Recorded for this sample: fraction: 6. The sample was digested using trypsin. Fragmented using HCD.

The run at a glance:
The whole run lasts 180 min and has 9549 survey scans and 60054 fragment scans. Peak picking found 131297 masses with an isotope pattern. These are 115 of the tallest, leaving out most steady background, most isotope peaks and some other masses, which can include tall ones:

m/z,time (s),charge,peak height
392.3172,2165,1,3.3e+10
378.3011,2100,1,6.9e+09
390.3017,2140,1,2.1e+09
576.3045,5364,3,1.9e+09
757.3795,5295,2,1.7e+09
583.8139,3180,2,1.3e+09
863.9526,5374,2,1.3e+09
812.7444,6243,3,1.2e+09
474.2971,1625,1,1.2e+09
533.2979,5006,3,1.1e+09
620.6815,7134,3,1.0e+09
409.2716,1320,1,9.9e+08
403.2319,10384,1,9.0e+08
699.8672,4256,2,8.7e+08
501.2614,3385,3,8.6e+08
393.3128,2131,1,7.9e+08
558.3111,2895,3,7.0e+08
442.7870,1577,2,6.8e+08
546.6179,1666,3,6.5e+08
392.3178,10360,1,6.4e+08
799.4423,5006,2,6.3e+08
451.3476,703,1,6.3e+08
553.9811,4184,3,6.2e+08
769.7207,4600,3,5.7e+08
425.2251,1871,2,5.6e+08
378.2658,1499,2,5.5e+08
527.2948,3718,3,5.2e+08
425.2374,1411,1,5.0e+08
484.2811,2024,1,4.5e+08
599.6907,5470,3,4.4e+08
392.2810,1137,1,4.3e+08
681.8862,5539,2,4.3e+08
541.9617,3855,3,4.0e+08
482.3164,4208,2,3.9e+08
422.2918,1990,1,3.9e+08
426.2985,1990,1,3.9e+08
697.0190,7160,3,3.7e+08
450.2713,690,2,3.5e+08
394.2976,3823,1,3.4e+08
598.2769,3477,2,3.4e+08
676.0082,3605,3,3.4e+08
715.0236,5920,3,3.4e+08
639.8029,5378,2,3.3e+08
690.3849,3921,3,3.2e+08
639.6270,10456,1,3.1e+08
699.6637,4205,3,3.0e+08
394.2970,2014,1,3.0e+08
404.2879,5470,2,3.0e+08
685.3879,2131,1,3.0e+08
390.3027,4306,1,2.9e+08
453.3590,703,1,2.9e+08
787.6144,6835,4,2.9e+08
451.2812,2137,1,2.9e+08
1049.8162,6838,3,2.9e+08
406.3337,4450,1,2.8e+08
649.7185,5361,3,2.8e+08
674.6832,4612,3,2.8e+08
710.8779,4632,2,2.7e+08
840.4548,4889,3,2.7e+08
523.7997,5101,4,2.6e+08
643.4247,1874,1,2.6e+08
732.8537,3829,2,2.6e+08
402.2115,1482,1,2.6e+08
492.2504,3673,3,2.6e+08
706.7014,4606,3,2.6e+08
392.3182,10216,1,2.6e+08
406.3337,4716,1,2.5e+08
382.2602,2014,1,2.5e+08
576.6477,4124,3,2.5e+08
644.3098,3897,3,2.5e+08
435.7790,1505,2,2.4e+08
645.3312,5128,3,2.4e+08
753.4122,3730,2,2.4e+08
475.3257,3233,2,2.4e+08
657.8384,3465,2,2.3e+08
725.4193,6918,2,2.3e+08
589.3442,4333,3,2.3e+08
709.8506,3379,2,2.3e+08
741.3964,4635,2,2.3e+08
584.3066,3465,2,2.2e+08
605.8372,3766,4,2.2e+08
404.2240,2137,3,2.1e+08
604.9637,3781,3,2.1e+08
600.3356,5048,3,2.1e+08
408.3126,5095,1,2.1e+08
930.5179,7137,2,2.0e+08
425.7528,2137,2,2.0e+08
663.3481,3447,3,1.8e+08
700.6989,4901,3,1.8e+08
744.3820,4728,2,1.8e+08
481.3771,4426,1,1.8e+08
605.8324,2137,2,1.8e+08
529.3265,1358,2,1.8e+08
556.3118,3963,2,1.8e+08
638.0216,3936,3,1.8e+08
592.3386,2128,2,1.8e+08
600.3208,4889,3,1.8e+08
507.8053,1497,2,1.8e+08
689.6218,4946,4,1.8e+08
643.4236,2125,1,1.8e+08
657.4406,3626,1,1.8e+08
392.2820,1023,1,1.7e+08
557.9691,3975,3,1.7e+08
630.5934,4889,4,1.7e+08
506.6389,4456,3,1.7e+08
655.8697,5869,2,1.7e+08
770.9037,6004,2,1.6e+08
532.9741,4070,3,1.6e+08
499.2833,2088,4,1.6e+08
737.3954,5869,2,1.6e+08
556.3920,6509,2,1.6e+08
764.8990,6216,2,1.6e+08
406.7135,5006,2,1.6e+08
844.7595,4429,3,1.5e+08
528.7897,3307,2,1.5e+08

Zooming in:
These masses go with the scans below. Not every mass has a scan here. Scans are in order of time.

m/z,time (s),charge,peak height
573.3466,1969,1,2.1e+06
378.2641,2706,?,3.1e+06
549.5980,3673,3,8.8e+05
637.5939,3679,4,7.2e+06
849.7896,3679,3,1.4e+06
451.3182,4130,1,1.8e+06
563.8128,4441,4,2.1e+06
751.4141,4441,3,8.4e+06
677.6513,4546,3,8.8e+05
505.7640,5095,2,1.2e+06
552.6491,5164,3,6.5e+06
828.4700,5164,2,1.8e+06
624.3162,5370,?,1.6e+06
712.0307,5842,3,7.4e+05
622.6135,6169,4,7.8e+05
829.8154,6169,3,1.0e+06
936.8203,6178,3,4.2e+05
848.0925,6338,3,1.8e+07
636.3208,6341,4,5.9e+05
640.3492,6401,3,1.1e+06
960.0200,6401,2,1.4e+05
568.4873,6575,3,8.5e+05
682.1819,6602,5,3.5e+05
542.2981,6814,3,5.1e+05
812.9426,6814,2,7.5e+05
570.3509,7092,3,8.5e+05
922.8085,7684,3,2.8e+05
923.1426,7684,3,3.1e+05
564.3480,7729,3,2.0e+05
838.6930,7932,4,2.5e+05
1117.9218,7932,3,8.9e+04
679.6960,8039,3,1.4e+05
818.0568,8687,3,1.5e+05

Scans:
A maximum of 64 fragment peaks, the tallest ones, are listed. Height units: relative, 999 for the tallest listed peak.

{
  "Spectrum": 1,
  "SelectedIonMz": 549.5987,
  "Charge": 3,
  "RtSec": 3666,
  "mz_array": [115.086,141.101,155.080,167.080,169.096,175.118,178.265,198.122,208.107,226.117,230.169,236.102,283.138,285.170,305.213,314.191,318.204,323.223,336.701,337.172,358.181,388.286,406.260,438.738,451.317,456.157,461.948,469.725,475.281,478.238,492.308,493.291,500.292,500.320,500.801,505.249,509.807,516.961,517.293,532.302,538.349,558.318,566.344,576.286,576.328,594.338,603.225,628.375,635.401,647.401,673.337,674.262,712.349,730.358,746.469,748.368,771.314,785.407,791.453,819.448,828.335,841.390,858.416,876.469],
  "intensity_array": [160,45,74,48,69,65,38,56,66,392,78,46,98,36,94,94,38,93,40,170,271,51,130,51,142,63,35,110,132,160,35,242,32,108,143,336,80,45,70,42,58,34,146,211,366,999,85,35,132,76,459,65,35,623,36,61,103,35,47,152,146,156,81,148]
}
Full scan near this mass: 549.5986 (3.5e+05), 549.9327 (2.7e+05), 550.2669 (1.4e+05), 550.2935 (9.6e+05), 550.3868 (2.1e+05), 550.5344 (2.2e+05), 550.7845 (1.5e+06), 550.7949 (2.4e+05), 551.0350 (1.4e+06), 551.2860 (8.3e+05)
Assignments:
  175.118 y1
  456.157 y4
  603.225 y5
  674.262 y6
  771.314 y7
  828.335 y8
  406.260 b1
  493.291 b2
  594.338 b3
  819.448 b5
  876.469 b6
  358.181 y4-H3PO4
  505.249 y5-H3PO4
  576.286 y6-H3PO4
  673.337 y7-H3PO4
  337.172 y7-H3PO4++
  730.358 y8-H3PO4
  858.416 y9-H3PO4
  478.238 y10-H3PO4++
  475.281 b2-H2O
  576.328 b3-H2O
  566.344 a3
  791.453 a5
  141.101 int PA-CO
  155.080 int GP
  169.096 int PA
  198.122 int PQ-CO
  226.117 int PQ
  283.138 int PQG
  305.213 whole tag
Match: [TMTpro]-TSTPQGPAFGGS[Phospho]R
Match confidence: 98%

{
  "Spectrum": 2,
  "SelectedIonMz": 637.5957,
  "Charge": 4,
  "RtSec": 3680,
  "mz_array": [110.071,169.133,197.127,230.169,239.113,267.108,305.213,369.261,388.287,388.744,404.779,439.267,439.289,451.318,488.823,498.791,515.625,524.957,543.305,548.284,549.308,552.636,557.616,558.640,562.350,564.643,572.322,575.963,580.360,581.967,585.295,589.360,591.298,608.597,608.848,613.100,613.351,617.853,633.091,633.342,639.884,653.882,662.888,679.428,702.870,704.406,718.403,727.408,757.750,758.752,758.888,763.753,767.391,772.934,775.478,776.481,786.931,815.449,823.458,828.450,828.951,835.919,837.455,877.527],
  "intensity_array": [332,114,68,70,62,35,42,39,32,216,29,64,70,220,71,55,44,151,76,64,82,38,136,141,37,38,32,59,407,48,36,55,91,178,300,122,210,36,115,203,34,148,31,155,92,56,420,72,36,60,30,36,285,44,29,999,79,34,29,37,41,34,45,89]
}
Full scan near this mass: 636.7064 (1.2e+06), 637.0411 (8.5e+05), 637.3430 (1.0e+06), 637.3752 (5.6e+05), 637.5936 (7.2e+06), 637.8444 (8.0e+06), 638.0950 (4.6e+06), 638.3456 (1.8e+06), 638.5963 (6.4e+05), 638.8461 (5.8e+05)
Assignments:
  451.318 y1
  580.360 y2
  679.428 y3
  776.481 y4
  388.744 y4++
  877.527 y5
  439.267 y5++
  572.322 y7++
  369.261 b1++
  404.779 b2++
  702.870 b7++
  767.391 b8++
  835.919 b9++
  557.616 b9+++
  591.298 b10+++
  562.350 y2-H2O
  498.791 y6-H2O++
  439.289 b3-H3PO4++
  488.823 b4-H3PO4++
  589.360 b6-H3PO4++
  653.882 b7-H3PO4++
  718.403 b8-H3PO4++
  786.931 b9-H3PO4++
  837.455 b10-H3PO4++
  613.100 precursor-H3PO4++++
  633.091 precursor-H2O++++
  633.342 precursor-NH3++++
  169.133 int PV-CO
  197.127 int PV
  239.113 int HT
  267.108 int EH
  110.071 immonium H
  305.213 whole tag
  613.351 precursor-H3PO4++++ iso1
Match: [TMTpro]-K[TMTpro]AS[Phospho]VSNEEHTPVEK[TMTpro]
Match confidence: 98%

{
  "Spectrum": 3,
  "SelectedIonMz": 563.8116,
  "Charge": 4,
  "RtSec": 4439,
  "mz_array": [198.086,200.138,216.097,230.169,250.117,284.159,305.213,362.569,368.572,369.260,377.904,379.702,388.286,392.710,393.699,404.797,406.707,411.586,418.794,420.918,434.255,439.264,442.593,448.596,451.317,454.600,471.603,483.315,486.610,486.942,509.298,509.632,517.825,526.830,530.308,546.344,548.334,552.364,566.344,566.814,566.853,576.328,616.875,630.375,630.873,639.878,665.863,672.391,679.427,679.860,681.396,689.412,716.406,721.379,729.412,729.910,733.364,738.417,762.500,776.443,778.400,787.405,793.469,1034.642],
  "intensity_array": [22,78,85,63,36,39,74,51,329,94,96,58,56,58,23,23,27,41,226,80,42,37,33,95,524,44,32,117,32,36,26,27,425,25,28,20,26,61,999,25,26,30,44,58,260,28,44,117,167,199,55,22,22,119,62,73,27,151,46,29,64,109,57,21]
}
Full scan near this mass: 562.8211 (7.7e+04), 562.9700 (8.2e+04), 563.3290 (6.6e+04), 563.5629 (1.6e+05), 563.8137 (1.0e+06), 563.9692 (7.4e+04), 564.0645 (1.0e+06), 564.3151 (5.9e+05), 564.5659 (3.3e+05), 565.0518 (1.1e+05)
Assignments:
  451.317 y1
  566.344 y2
  679.427 y3
  793.469 y4
  369.260 b1++
  418.794 b2++
  483.315 b3++
  566.814 b4++
  679.860 b6++
  787.405 b8++
  548.334 y2-H2O
  776.443 y4-NH3
  1034.642 b4-H3PO4
  517.825 b4-H3PO4++
  630.873 b6-H3PO4++
  681.396 b7-H3PO4++
  721.379 b7-H2O++
  738.417 b8-H3PO4++
  778.400 b8-H2O++
  198.086 int TN-H2O
  216.097 int TN
  305.213 whole tag
Match: [TMTpro]-K[TMTpro]VES[Phospho]PETNIDK[TMTpro]
Match confidence: 99%

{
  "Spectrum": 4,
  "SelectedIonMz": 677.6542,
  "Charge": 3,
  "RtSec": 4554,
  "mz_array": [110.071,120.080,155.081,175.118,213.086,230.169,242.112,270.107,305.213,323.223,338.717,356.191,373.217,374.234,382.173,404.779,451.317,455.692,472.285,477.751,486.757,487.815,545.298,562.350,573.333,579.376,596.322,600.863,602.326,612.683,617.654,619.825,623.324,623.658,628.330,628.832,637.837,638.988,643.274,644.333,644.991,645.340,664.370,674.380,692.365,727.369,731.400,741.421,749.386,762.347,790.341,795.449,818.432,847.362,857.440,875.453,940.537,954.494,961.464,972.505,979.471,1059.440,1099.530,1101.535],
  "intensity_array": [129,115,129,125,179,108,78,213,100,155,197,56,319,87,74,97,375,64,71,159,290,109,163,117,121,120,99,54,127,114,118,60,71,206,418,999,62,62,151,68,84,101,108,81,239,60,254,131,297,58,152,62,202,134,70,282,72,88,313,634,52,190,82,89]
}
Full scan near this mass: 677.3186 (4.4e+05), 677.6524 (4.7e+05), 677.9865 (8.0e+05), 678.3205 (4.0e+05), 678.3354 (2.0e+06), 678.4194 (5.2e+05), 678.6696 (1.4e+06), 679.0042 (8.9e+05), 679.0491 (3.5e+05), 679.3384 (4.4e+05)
Assignments:
  175.118 y1
  373.217 y3
  472.285 y4
  573.333 y5
  674.380 y6
  731.400 y7
  818.432 y8
  875.453 y9
  972.505 y10
  486.757 y10++
  643.274 b4
  790.341 b5
  847.362 b6
  1059.440 b8
  356.191 y3-NH3
  857.440 y9-H2O
  954.494 y10-H2O
  477.751 y10-H2O++
  545.298 b4-H3PO4
  692.365 b5-H3PO4
  749.386 b6-H3PO4
  961.464 b8-H3PO4
  762.347 a5
  644.991 precursor-H3PO4+++
  155.081 int GP
  213.086 int PD
  242.112 int PGS
  270.107 int GPD
  120.080 immonium F
  305.213 whole tag
Match: [TMTpro]-S[Phospho]GGGFGPDPGSGTTVPTR
Match confidence: 95%

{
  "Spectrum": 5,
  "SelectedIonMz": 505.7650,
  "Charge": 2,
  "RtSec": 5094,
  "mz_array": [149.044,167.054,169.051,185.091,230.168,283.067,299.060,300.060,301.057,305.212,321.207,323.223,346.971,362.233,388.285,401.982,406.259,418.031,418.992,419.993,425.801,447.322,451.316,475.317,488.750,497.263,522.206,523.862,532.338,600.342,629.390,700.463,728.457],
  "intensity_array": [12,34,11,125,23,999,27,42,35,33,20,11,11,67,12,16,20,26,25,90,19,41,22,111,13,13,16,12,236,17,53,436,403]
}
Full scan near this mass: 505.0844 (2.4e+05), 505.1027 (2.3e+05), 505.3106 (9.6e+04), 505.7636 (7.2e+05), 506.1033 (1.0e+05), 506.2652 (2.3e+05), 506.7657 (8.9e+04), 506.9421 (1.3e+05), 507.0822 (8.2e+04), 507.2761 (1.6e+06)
Assignments:
  283.067 y2
  362.233 b1
  475.317 b2
  532.338 b3
  629.390 b4
  728.457 b5
  185.091 y2-H3PO4
  447.322 a2
  700.463 a5
  305.212 whole tag
Match: [TMTpro]-GLGPVPS[Phospho]
Match confidence: 98%

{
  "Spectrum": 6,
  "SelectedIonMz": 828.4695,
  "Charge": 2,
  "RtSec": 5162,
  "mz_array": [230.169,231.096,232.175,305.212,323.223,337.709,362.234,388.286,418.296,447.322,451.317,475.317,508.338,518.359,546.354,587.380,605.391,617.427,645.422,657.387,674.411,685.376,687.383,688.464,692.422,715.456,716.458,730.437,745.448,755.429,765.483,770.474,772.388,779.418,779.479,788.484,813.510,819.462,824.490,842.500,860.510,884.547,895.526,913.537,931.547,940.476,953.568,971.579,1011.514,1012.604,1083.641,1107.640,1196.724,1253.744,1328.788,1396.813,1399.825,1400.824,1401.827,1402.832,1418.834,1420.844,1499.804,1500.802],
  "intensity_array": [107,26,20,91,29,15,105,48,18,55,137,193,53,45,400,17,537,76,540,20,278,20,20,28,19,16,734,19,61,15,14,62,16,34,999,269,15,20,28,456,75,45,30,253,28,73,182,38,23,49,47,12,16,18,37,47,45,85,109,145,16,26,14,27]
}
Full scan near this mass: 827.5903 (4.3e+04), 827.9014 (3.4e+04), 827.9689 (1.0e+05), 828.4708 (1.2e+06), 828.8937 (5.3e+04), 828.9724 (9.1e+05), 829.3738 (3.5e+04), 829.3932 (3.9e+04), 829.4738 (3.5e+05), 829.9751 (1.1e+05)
Assignments:
  451.317 y1
  508.338 y2
  605.391 y3
  772.388 y4
  940.476 y6
  1011.514 y7
  362.234 b1
  475.317 b2
  546.354 b3
  645.422 b4
  716.458 b5
  813.510 b6
  884.547 b7
  587.380 y3-H2O
  674.411 y4-H3PO4
  745.448 y5-H3PO4
  842.500 y6-H3PO4
  913.537 y7-H3PO4
  1012.604 y8-H3PO4
  1083.641 y9-H3PO4
  1196.724 y10-H3PO4
  953.568 b8-H3PO4
  1107.640 b10-H3PO4
  447.322 a2
  518.359 a3
  617.427 a4
  688.464 a5
  779.479 precursor-H3PO4++
  819.462 precursor-H2O++
  305.212 whole tag
Match: [TMTpro]-GLAVAPAS[Phospho]PGK[TMTpro]
Match confidence: 99%

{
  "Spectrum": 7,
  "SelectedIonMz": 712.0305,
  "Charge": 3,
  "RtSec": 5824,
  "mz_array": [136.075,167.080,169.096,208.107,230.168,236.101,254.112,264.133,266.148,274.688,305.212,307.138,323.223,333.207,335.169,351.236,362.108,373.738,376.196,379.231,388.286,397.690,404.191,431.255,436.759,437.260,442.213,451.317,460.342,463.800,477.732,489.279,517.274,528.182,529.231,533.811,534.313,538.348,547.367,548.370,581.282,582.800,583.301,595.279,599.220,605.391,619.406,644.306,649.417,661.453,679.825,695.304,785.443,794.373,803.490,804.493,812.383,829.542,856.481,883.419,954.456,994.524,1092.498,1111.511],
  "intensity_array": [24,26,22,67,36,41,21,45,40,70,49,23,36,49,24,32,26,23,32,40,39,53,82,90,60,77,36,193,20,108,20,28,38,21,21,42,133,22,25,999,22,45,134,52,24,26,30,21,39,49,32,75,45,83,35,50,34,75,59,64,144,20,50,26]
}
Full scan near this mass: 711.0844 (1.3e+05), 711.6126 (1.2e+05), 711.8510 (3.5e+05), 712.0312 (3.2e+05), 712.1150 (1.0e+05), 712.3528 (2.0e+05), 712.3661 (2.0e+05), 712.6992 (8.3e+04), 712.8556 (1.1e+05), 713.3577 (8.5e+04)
Assignments:
  451.317 y1
  548.370 y2
  274.688 y2++
  661.453 y3
  829.542 y5
  463.800 y6++
  529.231 b2
  812.383 b5
  883.419 b6
  954.456 b7
  431.255 b2-H3PO4
  695.304 b4-H2O
  794.373 b5-H2O
  785.443 b6-H3PO4
  856.481 b7-H3PO4
  169.096 int PA
  266.148 int PPA
  362.108 int S[Phospho]PP
  379.231 int PPAI
  305.212 whole tag
Match: [TMTpro]-GS[Phospho]PSVAASS[Phospho]PPAIPK[TMTpro]
Match confidence: 85%
Alternative assignments: [TMTpro]-GS[Phospho]PSVAAS[Phospho]SPPAIPK[TMTpro] (prob. 10%)
Positional isomers that this scan does not fully resolve.

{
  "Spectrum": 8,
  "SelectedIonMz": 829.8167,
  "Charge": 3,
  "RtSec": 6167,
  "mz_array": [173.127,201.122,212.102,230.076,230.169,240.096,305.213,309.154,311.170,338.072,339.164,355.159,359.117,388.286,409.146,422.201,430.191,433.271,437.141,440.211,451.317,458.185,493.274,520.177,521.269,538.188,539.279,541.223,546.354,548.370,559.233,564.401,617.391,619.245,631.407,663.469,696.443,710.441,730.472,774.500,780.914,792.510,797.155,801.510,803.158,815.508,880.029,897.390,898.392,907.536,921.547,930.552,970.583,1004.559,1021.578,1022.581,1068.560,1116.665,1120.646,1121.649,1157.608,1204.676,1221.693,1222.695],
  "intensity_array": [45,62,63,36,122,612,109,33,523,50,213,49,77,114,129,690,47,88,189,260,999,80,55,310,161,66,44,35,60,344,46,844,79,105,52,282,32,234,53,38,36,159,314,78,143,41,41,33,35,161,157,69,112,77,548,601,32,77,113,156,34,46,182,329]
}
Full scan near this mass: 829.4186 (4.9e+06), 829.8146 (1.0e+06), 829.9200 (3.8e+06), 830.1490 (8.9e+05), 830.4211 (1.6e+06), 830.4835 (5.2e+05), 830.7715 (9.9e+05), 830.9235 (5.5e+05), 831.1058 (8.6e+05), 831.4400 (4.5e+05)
Assignments:
  451.317 y1
  548.370 y2
  1068.560 y6
  433.271 b1
  546.354 b2
  617.391 b3
  730.472 b4
  801.510 b5
  930.552 b6
  710.441 b8++
  815.508 b10++
  880.029 b11++
  631.407 y3-H3PO4
  970.583 y6-H3PO4
  921.547 b12-H3PO4++
  797.155 precursor-H3PO4+++
  305.213 whole tag
Match: [TMTpro]-QLALAEGK[TMTpro]PIET[Phospho]PK[TMTpro]
Match confidence: 99%

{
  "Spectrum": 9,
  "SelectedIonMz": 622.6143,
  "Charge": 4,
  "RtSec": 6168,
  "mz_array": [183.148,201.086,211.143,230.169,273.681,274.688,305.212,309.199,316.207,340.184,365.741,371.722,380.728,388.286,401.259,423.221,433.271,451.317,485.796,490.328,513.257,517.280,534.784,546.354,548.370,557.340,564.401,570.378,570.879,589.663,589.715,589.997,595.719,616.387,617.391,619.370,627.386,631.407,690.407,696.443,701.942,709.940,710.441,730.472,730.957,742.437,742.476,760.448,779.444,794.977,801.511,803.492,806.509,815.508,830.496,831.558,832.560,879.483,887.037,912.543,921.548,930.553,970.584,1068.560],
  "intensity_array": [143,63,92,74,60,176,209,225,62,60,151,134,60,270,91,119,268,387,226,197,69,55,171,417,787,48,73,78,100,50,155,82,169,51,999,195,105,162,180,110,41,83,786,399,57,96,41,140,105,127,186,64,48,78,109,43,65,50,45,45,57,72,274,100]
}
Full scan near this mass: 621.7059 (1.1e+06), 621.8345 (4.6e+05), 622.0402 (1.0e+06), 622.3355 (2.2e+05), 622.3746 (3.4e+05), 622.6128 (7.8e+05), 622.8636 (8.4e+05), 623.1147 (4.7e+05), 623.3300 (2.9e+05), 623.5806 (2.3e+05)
The same neutral mass as scan 8, in a different charge state and at about the same time. Recurring here: that scan's b4, b5, b6, b8++, b10++, y1, y2 and y6.
Assignments:
  451.317 y1
  548.370 y2
  274.688 y2++
  1068.560 y6
  534.784 y6++
  779.444 y8++
  879.483 y10++
  433.271 b1
  546.354 b2
  617.391 b3
  730.472 b4
  801.511 b5
  930.553 b6
  710.441 b8++
  815.508 b10++
  631.407 y3-H3PO4
  316.207 y3-H3PO4++
  760.448 y4-H3PO4
  380.728 y4-H3PO4++
  970.584 y6-H3PO4
  485.796 y6-H3PO4++
  701.942 y7-H3PO4++
  794.977 y9-H3PO4++
  830.496 y10-H3PO4++
  887.037 y11-H3PO4++
  912.543 b6-H2O
  806.509 b10-H2O++
  921.548 b12-H3PO4++
  183.148 int PI-CO
  201.086 int AE
  211.143 int PI
  340.184 int PIE
  490.328 int GK[TMTpro]
  619.370 int EGK[TMTpro]
  690.407 int AEGK[TMTpro]
  305.212 whole tag
Match: [TMTpro]-QLALAEGK[TMTpro]PIET[Phospho]PK[TMTpro]
Match confidence: 99%

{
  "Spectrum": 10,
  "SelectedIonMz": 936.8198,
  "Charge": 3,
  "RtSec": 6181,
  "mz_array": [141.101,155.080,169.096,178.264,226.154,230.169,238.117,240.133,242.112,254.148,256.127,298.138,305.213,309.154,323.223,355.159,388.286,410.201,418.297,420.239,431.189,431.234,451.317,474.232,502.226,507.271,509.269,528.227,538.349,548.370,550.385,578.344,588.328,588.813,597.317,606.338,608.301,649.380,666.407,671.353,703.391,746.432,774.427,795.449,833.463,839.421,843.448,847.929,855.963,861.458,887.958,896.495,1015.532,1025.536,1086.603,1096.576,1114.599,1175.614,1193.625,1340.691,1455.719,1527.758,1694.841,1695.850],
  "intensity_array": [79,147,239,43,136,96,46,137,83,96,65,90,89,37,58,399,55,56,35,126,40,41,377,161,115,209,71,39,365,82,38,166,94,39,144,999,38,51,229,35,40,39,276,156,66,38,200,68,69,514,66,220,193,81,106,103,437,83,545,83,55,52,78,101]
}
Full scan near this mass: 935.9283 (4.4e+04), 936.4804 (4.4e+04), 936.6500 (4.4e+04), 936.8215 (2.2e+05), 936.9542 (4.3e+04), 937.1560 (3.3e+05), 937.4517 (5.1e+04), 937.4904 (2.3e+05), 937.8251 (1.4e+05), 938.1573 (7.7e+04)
Assignments:
  451.317 y1
  538.349 y2
  666.407 y3
  795.449 y4
  896.495 y5
  1025.536 y6
  1096.576 y7
  1193.625 y8
  597.317 y8++
  1340.691 y9
  1455.719 y10
  1694.841 y13
  847.929 y13++
  420.239 b1
  507.271 b2
  606.338 b3
  703.391 b4
  774.427 b5
  861.458 b6
  1015.532 b8
  1114.599 b9
  649.380 y3-NH3
  1175.614 y8-H2O
  839.421 y13-NH3++
  588.328 b3-H2O
  843.448 b6-H2O
  578.344 a3
  746.432 a5
  833.463 a6
  1086.603 a9
  141.101 int PA-CO
  155.080 int PG
  169.096 int PA
  238.117 int PAS-H2O
  240.133 int PAA
  242.112 int SPG
  254.148 int PGV
  256.127 int PAS
  298.138 int PAE
  355.159 int PAAD
  410.201 int PASPG
  431.189 int ADFP
  502.226 int PAADF
  509.269 int PASPGV
  528.227 int PAETE
  305.213 whole tag
  1695.850 y13 iso1
Match: [TMTpro]-DSVPASPGVPAADFPAETEQSK[TMTpro]
Match confidence: 99%

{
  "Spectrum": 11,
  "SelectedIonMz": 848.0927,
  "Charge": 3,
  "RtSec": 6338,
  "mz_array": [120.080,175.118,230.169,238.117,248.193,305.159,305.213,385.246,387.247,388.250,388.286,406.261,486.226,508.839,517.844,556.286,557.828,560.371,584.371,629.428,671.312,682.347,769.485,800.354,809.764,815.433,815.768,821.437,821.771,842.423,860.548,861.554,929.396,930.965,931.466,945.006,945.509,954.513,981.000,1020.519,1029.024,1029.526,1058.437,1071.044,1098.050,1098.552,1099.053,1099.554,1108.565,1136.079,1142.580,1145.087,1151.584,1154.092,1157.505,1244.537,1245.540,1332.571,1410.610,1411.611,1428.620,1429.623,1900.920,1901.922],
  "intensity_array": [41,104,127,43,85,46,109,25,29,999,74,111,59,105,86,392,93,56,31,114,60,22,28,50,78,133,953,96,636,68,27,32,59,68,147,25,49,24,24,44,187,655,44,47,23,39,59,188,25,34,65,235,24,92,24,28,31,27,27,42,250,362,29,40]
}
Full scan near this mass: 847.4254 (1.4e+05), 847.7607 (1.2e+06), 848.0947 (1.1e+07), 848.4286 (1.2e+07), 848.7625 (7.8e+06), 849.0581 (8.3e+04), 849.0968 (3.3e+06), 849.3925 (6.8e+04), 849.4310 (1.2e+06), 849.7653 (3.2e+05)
Assignments:
  175.118 y1
  556.286 y4
  671.312 y5
  800.354 y6
  929.396 y7
  1058.437 y8
  1157.505 y9
  1244.537 y10
  1428.620 y12
  930.965 y13++
  1029.024 y15++
  486.226 b1
  682.347 b3
  557.828 b4++
  305.159 y2-NH3
  1410.610 y12-H2O
  1020.519 y15-NH3++
  584.371 b3-H3PO4
  508.839 b4-H3PO4++
  945.006 b12-H3PO4++
  815.433 precursor-H3PO4+++
  842.423 precursor-NH3+++
  629.428 int PVK[TMTpro]
  120.080 immonium F
  305.213 whole tag
  931.466 y13++ iso1
  945.509 b12-H3PO4++ iso1
  1245.540 y10 iso1
  1411.611 y12-H2O iso1
  1429.623 y12 iso1
Match: [TMTpro]-T[Phospho]PVK[TMTpro]PSSVEEEDSFFR
Match confidence: 99%

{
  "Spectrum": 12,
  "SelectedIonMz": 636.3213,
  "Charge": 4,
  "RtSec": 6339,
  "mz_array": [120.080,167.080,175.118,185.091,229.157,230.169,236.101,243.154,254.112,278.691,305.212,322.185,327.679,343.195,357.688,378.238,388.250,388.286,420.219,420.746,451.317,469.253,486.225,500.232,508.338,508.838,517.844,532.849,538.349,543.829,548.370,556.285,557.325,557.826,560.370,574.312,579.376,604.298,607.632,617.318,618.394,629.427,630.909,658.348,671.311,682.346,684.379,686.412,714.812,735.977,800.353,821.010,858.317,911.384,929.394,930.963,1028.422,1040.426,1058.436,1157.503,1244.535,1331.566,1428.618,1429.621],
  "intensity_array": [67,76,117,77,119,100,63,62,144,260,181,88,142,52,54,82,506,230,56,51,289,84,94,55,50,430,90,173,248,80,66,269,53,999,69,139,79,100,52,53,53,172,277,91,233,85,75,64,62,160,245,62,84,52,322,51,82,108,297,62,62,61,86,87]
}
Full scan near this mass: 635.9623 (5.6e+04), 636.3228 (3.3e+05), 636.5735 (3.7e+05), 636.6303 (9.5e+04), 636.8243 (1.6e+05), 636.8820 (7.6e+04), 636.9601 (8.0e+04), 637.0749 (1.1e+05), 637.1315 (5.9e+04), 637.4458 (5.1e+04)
Same neutral mass as scan 11, in a different charge state and at about the same time. Recurring here: that scan's y5, y6, y7, y8, y9, y10, y12 and y13++.
Assignments:
  175.118 y1
  322.185 y2
  469.253 y3
  556.285 y4
  671.311 y5
  800.353 y6
  929.394 y7
  1058.436 y8
  1157.503 y9
  1244.535 y10
  1331.566 y11
  1428.618 y12
  714.812 y12++
  930.963 y13++
  486.225 b1
  682.346 b3
  557.826 b4++
  911.384 y7-H2O
  1040.426 y8-H2O
  508.838 b4-H3PO4++
  684.379 b7-H2O++
  167.080 int PS-H2O
  185.091 int PS
  500.232 int PSSVE
  629.427 int PVK[TMTpro]
  120.080 immonium F
  305.212 whole tag
  1429.621 y12 iso1
Match: [TMTpro]-T[Phospho]PVK[TMTpro]PSSVEEEDSFFR
Match confidence: 99%

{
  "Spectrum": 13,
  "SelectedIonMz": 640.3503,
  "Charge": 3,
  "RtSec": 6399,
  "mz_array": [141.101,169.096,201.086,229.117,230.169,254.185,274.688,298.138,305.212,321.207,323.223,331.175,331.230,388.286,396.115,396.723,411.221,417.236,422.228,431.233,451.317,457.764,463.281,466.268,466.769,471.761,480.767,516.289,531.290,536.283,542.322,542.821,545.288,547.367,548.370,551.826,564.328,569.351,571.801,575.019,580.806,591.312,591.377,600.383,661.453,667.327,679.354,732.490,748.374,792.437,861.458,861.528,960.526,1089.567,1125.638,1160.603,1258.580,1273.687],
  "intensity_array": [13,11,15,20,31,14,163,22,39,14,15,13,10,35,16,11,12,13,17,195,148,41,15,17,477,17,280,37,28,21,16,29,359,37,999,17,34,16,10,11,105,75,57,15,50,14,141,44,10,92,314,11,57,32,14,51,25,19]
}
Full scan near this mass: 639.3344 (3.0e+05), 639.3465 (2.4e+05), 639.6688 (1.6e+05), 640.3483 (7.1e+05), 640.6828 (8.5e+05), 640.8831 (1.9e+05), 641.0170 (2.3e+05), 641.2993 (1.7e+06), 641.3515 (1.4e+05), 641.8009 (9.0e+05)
Assignments:
  451.317 y1
  548.370 y2
  274.688 y2++
  661.453 y3
  331.230 y3++
  732.490 y4
  861.528 y5
  463.281 b2
  564.328 b3
  679.354 b4
  792.437 b5
  1258.580 b9
  861.458 b6-H3PO4
  960.526 b7-H3PO4
  1089.567 b8-H3PO4
  1160.603 b9-H3PO4
  1273.687 b10-H3PO4
  201.086 int EA
  229.117 int DL
  396.115 int DLS[Phospho]
  411.221 int EALP
  305.212 whole tag
Match: [TMTpro]-GTTDLS[Phospho]VEALPK[TMTpro]
Match confidence: 99%

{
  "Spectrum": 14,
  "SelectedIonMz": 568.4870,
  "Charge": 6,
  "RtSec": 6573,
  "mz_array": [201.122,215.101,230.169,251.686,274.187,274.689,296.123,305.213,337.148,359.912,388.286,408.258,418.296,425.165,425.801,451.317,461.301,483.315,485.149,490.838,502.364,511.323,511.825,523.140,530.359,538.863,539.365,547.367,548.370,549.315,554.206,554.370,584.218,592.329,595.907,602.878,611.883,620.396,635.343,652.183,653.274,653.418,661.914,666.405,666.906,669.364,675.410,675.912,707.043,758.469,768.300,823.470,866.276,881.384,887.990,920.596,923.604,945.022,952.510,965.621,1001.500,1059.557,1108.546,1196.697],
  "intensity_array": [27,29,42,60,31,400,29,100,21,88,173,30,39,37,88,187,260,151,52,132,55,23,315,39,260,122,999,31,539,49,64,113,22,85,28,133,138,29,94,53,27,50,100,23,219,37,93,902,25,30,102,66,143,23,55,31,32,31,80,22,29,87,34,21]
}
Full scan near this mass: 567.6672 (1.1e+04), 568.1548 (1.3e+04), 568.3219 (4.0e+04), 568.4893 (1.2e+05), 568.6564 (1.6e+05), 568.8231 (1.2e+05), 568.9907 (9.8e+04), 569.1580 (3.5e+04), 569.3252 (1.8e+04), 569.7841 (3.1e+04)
Assignments:
  451.317 y1
  548.370 y2
  274.689 y2++
  490.838 y3++
  539.365 y4++
  359.912 y4+++
  595.907 y5++
  653.418 y6++
  418.296 b1
  425.801 b2++
  965.621 b3
  483.315 b3++
  511.825 b4++
  611.883 b6++
  675.912 b7++
  1001.500 b12++
  1108.546 b14++
  530.359 y2-H2O
  758.469 y8-H2O++
  602.878 b6-H2O++
  666.906 b7-H2O++
  823.470 b10-H3PO4++
  887.990 b11-H3PO4++
  952.510 b12-H3PO4++
  1059.557 b14-H3PO4++
  201.122 int LS
  215.101 int VD
  523.140 int PS[Phospho]EE
  652.183 int PS[Phospho]EEE
  305.213 whole tag
Match: [TMTpro]-LK[TMTpro]N[Deamidated]GLSQPS[Phospho]EEEVDIPK[TMTpro]PK[TMTpro]
Match confidence: 90%

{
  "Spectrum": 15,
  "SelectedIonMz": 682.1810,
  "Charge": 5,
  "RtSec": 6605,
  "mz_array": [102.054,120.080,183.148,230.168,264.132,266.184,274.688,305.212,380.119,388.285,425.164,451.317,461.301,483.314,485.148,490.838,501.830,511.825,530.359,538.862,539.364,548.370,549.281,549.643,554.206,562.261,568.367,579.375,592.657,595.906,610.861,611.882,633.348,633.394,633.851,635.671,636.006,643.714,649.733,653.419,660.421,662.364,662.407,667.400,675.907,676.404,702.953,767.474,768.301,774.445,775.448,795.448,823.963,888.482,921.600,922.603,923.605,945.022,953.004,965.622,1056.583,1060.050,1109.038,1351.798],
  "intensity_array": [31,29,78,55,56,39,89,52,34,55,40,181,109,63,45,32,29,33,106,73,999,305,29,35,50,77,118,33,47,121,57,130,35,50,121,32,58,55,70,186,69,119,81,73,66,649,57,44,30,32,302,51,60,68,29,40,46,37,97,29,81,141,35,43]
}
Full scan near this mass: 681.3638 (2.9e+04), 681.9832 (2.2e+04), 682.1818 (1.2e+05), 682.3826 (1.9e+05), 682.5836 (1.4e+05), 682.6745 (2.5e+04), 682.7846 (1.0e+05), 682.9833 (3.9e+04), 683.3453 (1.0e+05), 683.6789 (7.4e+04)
Assignments:
  451.317 y1
  548.370 y2
  274.688 y2++
  490.838 y3++
  539.364 y4++
  595.906 y5++
  653.419 y6++
  702.953 y7++
  767.474 y8++
  965.622 b3
  483.314 b3++
  511.825 b4++
  568.367 b5++
  530.359 y2-H2O
  102.054 immonium E
  305.212 whole tag
Match: [TMTpro]-LK[TMTpro]N[Deamidated]GLS[Phospho]QPSEEEVDIPK[TMTpro]PK[TMTpro] at M+1
Match confidence: 90%

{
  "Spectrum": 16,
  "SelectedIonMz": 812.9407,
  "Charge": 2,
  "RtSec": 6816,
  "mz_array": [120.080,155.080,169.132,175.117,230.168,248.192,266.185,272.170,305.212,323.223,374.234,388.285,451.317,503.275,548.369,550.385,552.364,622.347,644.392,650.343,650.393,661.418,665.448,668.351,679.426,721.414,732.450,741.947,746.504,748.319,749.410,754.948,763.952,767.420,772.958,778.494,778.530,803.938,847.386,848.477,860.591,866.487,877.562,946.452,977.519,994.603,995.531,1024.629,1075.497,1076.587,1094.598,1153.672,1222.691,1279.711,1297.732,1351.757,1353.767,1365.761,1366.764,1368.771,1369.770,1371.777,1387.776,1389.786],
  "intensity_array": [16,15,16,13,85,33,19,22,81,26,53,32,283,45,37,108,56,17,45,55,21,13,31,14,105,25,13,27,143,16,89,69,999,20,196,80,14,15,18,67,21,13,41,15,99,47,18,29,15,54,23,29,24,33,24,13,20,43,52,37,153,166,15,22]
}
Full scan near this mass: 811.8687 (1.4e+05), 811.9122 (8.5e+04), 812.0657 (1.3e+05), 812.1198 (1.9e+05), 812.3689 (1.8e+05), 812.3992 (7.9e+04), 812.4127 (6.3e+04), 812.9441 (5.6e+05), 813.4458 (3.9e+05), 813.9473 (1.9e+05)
Assignments:
  451.317 y1
  550.385 y2
  679.426 y3
  778.494 y4
  877.562 y5
  1024.629 y6
  1153.672 y7
  748.319 b3
  847.386 b4
  946.452 b5
  1075.497 b6
  661.418 y3-H2O
  503.275 b2-H3PO4
  650.343 b3-H3PO4
  749.410 b4-H3PO4
  848.477 b5-H3PO4
  977.519 b6-H3PO4
  1076.587 b7-H3PO4
  763.952 precursor-H3PO4++
  803.938 precursor-H2O++
  120.080 immonium F
  305.212 whole tag
Match: [TMTpro]-S[Phospho]EFVVEVK[TMTpro]
Match confidence: 99%

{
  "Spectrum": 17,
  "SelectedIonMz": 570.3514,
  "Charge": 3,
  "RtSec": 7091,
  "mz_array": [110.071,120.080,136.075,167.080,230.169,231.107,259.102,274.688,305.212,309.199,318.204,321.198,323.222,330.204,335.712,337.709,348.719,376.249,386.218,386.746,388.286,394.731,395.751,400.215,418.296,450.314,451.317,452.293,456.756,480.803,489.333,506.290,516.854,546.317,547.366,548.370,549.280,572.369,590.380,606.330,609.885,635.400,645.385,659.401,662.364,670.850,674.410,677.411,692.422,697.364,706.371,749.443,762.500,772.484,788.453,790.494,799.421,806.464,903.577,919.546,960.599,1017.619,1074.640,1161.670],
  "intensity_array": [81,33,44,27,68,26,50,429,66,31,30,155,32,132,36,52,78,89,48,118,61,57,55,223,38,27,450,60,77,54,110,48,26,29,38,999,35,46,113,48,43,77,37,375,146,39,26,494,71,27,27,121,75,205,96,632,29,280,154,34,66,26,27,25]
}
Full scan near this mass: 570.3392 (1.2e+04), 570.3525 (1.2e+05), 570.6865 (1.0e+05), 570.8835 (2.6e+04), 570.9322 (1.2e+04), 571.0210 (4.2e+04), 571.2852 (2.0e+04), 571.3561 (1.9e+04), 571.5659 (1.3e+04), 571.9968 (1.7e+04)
Assignments:
  451.317 y1
  548.370 y2
  274.688 y2++
  635.400 y3
  318.204 y3++
  692.422 y4
  749.443 y5
  806.464 y6
  919.546 y7
  376.249 b1
  489.333 b2
  590.380 b3
  677.411 b4
  790.494 b5
  903.577 b6
  960.599 b7
  1017.619 b8
  1074.640 b9
  1161.670 b10
  309.199 y3-H2O++
  674.410 y4-H2O
  337.709 y4-H2O++
  788.453 y6-H2O
  394.731 y6-H2O++
  572.369 b3-H2O
  659.401 b4-H2O
  772.484 b5-H2O
  762.500 a5
  259.102 int GGGS
  305.212 whole tag
Match: [TMTpro]-AITSLLGGGSPK[TMTpro]
Match confidence: 99%

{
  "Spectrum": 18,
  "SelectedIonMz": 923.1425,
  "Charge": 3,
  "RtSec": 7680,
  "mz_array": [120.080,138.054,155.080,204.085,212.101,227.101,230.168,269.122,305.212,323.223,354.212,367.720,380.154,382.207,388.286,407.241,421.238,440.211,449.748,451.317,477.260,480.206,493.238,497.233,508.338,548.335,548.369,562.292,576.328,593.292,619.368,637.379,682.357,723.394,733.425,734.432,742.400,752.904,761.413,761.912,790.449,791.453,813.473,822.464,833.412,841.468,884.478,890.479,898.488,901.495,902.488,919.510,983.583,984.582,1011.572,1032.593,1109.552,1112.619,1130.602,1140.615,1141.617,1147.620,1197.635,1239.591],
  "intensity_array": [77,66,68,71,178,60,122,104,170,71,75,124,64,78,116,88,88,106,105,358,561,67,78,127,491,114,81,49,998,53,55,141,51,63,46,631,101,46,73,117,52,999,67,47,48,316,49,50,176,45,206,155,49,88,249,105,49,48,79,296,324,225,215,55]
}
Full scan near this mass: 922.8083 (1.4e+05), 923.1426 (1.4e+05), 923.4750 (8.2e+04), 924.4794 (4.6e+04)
Assignments:
  451.317 y1
  508.338 y2
  637.379 y3
  734.432 y4
  367.720 y4++
  791.453 y5
  919.510 y6
  1032.593 y7
  1147.620 y8
  477.260 b2
  576.328 b3
  1109.552 b8
  619.368 y3-H2O
  901.495 y6-H2O
  902.488 y6-NH3
  1130.602 y8-NH3
  742.400 b5-H3PO4
  841.468 b6-H3PO4
  898.488 b7-H3PO4
  1011.572 b8-H3PO4
  1140.615 b9-H3PO4
  1197.635 b10-H3PO4
  548.335 a3
  155.080 int GP
  212.101 int PN
  227.101 int PE
  269.122 int GPN
  382.207 int GPNI
  440.211 int PNID
  305.212 whole tag
  1141.617 b9-H3PO4 iso1
Match: [TMTpro]-GDVPS[Phospho]VGLEGPNIDLQGPEGK[TMTpro] at M+1
Match confidence: 99%

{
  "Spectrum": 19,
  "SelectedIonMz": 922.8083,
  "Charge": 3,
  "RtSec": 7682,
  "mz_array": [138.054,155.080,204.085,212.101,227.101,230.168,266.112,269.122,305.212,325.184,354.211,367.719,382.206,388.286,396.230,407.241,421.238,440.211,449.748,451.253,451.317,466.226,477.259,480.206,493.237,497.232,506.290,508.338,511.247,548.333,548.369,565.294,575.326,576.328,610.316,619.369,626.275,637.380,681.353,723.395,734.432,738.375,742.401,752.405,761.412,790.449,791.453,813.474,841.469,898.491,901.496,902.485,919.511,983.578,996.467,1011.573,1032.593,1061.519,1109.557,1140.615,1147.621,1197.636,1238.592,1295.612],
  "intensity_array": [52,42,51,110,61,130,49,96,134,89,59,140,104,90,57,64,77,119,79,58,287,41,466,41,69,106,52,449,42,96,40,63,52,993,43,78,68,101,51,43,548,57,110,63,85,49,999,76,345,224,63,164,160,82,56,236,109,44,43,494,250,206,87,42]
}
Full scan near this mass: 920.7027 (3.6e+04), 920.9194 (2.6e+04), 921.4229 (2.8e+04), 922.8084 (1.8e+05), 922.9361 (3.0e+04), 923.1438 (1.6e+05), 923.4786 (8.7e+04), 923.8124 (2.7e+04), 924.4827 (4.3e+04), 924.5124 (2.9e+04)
Assignments:
  451.317 y1
  508.338 y2
  637.380 y3
  734.432 y4
  367.719 y4++
  791.453 y5
  396.230 y5++
  919.511 y6
  1032.593 y7
  1147.621 y8
  477.259 b2
  576.328 b3
  996.467 b7
  1109.557 b8
  1238.592 b9
  1295.612 b10
  619.369 y3-H2O
  901.496 y6-H2O
  902.485 y6-NH3
  451.253 y6-H2O++
  742.401 b5-H3PO4
  841.469 b6-H3PO4
  898.491 b7-H3PO4
  1011.573 b8-H3PO4
  1140.615 b9-H3PO4
  1197.636 b10-H3PO4
  548.333 a3
  155.080 int GP
  212.101 int PN
  227.101 int PE
  269.122 int GPN
  325.184 int PNI
  382.206 int GPNI
  440.211 int PNID
  681.353 int PNIDLQ
  305.212 whole tag
Match: [TMTpro]-GDVPS[Phospho]VGLEGPNIDLQGPEGK[TMTpro]
Match confidence: 98%

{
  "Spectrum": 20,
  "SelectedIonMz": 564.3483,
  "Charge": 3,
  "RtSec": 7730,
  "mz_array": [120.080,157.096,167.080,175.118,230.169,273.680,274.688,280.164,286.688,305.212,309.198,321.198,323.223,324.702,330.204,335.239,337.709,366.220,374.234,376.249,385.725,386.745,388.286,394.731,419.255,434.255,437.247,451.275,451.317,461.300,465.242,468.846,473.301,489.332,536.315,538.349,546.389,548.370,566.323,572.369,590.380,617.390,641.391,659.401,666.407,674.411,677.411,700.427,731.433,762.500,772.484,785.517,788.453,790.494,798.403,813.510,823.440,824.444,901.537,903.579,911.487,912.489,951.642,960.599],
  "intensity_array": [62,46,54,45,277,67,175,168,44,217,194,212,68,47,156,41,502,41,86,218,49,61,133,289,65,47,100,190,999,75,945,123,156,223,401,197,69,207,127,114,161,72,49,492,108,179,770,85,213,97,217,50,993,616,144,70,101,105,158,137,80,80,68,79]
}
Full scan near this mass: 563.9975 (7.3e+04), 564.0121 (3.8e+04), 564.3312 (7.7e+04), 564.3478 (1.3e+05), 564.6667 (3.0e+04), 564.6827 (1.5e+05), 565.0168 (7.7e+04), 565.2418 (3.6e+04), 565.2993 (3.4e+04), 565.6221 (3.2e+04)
Compared with scan 17, this peptide measures about 18.01 Da lighter. The peaks in common include that scan's b3, b4, b5, b6, b7, y1, y2 and y2++. Moved by the same mass, divided by the ion's charge: scan 17's y3 to 617.390, y3++ to 309.198, y4 to 674.411, y5 to 731.433, y6 to 788.453.
Assignments:
  451.317 y1
  548.370 y2
  274.688 y2++
  617.390 y3
  309.198 y3++
  674.411 y4
  337.709 y4++
  731.433 y5
  366.220 y5++
  788.453 y6
  394.731 y6++
  901.537 y7
  451.275 y7++
  376.249 b1
  489.332 b2
  590.380 b3
  677.411 b4
  790.494 b5
  903.579 b6
  960.599 b7
  385.725 y6-H2O++
  572.369 b3-H2O
  659.401 b4-H2O
  772.484 b5-H2O
  762.500 a5
  167.080 int S[Dehydrated]P
  305.212 whole tag
Match: [TMTpro]-AITSLLGGGS[Dehydrated]PK[TMTpro]
Match confidence: 90%

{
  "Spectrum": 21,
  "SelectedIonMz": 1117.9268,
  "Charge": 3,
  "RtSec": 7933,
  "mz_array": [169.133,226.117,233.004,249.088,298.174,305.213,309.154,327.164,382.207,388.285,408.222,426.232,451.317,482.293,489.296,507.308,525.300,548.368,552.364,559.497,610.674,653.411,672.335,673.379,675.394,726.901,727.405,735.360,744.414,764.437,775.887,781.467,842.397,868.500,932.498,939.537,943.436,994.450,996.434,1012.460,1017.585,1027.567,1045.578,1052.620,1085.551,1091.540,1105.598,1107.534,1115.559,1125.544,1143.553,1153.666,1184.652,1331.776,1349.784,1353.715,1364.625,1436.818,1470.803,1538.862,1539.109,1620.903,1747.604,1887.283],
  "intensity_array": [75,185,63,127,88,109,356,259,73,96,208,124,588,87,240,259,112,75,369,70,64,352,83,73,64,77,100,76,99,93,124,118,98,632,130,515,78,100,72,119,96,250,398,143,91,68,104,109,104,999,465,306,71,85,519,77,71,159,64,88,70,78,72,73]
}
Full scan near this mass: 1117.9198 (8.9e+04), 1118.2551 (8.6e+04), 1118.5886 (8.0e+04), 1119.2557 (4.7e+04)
Assignments:
  451.317 y1
  552.364 y2
  653.411 y3
  781.467 y4
  868.500 y5
  939.537 y6
  1052.620 y7
  1153.666 y8
  1349.784 y10
  675.394 y10++
  1436.818 y11
  507.308 b2
  842.397 b5
  943.436 b6
  1143.553 b8
  764.437 y4-NH3
  1331.776 y10-H2O
  1620.903 y13-CH4SO
  489.296 b2-H2O
  673.379 b4-H3PO4
  744.414 b5-H3PO4
  932.498 b7-H3PO4
  1012.460 b7-H2O
  1045.578 b8-H3PO4
  1125.544 b8-H2O
  1470.803 b12-H3PO4
  1115.559 a8
  226.117 int PQ
  249.088 int M[Oxidation]T
  298.174 int SLP
  309.154 int PQT-H2O
  327.164 int PQT
  426.232 int SLPQ
  482.293 int PVTLA
  525.300 int PQTVV
  672.335 int PQTVVM[Oxidation]
  305.213 whole tag
Match: [TMTpro]-TTPS[Phospho]ATSLPQTVVM[Oxidation]TSPVTLASQTTK[TMTpro]
Match confidence: 85%
Alternative assignments: [TMTpro]-TT[Phospho]PSATSLPQTVVM[Oxidation]TSPVTLASQTTK[TMTpro] (prob. 5%)
Positional isomers that this scan does not fully resolve.

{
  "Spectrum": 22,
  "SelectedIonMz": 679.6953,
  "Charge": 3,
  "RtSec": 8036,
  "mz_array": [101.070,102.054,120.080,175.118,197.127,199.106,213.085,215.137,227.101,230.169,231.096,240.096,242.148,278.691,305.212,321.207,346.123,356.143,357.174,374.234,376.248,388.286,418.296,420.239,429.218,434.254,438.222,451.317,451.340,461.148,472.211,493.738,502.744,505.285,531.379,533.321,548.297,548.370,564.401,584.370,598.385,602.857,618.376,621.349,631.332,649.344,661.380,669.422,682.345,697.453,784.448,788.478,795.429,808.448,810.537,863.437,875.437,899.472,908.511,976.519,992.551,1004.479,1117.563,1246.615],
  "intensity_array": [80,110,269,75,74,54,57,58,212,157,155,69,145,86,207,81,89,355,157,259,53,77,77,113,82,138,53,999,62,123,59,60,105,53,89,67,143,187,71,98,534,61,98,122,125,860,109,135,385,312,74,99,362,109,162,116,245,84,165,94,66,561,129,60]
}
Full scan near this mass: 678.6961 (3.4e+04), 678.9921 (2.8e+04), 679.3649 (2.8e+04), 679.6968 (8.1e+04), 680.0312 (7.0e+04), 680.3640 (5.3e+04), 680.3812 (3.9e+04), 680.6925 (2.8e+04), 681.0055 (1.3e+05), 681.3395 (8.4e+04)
Assignments:
  451.317 y1
  598.385 y2
  669.422 y3
  784.448 y4
  899.472 y5
  472.211 b1
  682.345 b3
  795.429 b4
  908.511 b5
  584.370 b3-H3PO4
  697.453 b4-H3PO4
  810.537 b5-H3PO4
  346.123 int TED
  461.148 int TEDD
  102.054 immonium E
  120.080 immonium F
  305.212 whole tag
Match: [TMTpro]-S[Phospho]PLLITEDDAFK[TMTpro]
Match confidence: 99%

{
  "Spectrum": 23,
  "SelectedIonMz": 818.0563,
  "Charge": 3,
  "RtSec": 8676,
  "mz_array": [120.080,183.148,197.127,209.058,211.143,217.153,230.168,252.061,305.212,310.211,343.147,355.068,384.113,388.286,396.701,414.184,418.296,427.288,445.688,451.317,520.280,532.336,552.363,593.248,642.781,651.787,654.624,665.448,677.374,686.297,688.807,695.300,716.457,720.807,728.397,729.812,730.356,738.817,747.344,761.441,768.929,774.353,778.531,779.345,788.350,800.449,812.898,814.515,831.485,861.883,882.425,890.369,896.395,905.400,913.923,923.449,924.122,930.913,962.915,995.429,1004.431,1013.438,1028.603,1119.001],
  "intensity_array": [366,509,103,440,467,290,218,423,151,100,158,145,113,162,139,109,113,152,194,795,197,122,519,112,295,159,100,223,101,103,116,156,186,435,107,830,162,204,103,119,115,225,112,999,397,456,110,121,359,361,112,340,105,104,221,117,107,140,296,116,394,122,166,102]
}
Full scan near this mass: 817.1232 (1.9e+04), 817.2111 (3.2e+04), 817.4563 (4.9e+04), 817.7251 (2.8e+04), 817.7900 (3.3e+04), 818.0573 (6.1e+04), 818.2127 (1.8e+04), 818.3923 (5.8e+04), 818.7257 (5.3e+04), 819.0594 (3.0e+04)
Assignments:
  217.153 y2
  427.288 y4
  890.369 b4
  445.688 b4++
  651.787 b8++
  695.300 b9++
  738.817 b10++
  788.350 b11++
  861.883 b12++
  905.400 b13++
  962.915 b14++
  1013.438 b15++
  677.374 b3-H3PO4
  396.701 b4-H3PO4++
  593.248 b7-H2O++
  642.781 b8-H2O++
  686.297 b9-H2O++
  729.812 b10-H2O++
  779.345 b11-H2O++
  812.898 b12-H3PO4++
  896.395 b13-H2O++
  913.923 b14-H3PO4++
  1004.431 b15-H2O++
  747.344 a3
  183.148 int PI-CO
  211.143 int PI
  310.211 int PIV
  120.080 immonium F
  305.212 whole tag
Match: [TMTpro]-RM[Oxidation]S[Phospho]DPESVSSVFSDTPIVV
Match confidence: 95%

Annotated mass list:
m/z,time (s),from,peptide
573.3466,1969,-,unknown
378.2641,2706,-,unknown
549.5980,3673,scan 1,[TMTpro]-TSTPQGPAFGGS[Phospho]R
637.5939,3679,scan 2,[TMTpro]-K[TMTpro]AS[Phospho]VSNEEHTPVEK[TMTpro]
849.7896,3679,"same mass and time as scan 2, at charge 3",[TMTpro]-K[TMTpro]AS[Phospho]VSNEEHTPVEK[TMTpro]
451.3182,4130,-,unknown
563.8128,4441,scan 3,[TMTpro]-K[TMTpro]VES[Phospho]PETNIDK[TMTpro]
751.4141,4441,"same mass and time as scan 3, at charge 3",[TMTpro]-K[TMTpro]VES[Phospho]PETNIDK[TMTpro]
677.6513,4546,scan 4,[TMTpro]-S[Phospho]GGGFGPDPGSGTTVPTR
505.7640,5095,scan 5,[TMTpro]-GLGPVPS[Phospho]
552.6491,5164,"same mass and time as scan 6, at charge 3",[TMTpro]-GLAVAPAS[Phospho]PGK[TMTpro]
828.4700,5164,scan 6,[TMTpro]-GLAVAPAS[Phospho]PGK[TMTpro]
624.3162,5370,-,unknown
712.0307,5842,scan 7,[TMTpro]-GS[Phospho]PSVAASS[Phospho]PPAIPK[TMTpro] (site uncertain)
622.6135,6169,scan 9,[TMTpro]-QLALAEGK[TMTpro]PIET[Phospho]PK[TMTpro]
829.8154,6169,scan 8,[TMTpro]-QLALAEGK[TMTpro]PIET[Phospho]PK[TMTpro]
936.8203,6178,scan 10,[TMTpro]-DSVPASPGVPAADFPAETEQSK[TMTpro]
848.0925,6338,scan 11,[TMTpro]-T[Phospho]PVK[TMTpro]PSSVEEEDSFFR
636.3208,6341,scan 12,[TMTpro]-T[Phospho]PVK[TMTpro]PSSVEEEDSFFR
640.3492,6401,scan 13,[TMTpro]-GTTDLS[Phospho]VEALPK[TMTpro]
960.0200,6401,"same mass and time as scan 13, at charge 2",[TMTpro]-GTTDLS[Phospho]VEALPK[TMTpro]
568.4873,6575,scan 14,[TMTpro]-LK[TMTpro]N[Deamidated]GLSQPS[Phospho]EEEVDIPK[TMTpro]PK[TMTpro]
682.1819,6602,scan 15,[TMTpro]-LK[TMTpro]N[Deamidated]GLS[Phospho]QPSEEEVDIPK[TMTpro]PK[TMTpro] at M+1
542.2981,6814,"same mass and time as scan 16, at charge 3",[TMTpro]-S[Phospho]EFVVEVK[TMTpro]
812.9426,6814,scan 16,[TMTpro]-S[Phospho]EFVVEVK[TMTpro]
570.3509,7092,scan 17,[TMTpro]-AITSLLGGGSPK[TMTpro]
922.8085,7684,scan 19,[TMTpro]-GDVPS[Phospho]VGLEGPNIDLQGPEGK[TMTpro]
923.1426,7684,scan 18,[TMTpro]-GDVPS[Phospho]VGLEGPNIDLQGPEGK[TMTpro] at M+1
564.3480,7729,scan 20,[TMTpro]-AITSLLGGGS[Dehydrated]PK[TMTpro]
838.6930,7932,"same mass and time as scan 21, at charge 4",[TMTpro]-TTPS[Phospho]ATSLPQTVVM[Oxidation]TSPVTLASQTTK[TMTpro] (site uncertain)
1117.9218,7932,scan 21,[TMTpro]-TTPS[Phospho]ATSLPQTVVM[Oxidation]TSPVTLASQTTK[TMTpro] (site uncertain)
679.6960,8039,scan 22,[TMTpro]-S[Phospho]PLLITEDDAFK[TMTpro]
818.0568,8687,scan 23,[TMTpro]-RM[Oxidation]S[Phospho]DPESVSSVFSDTPIVV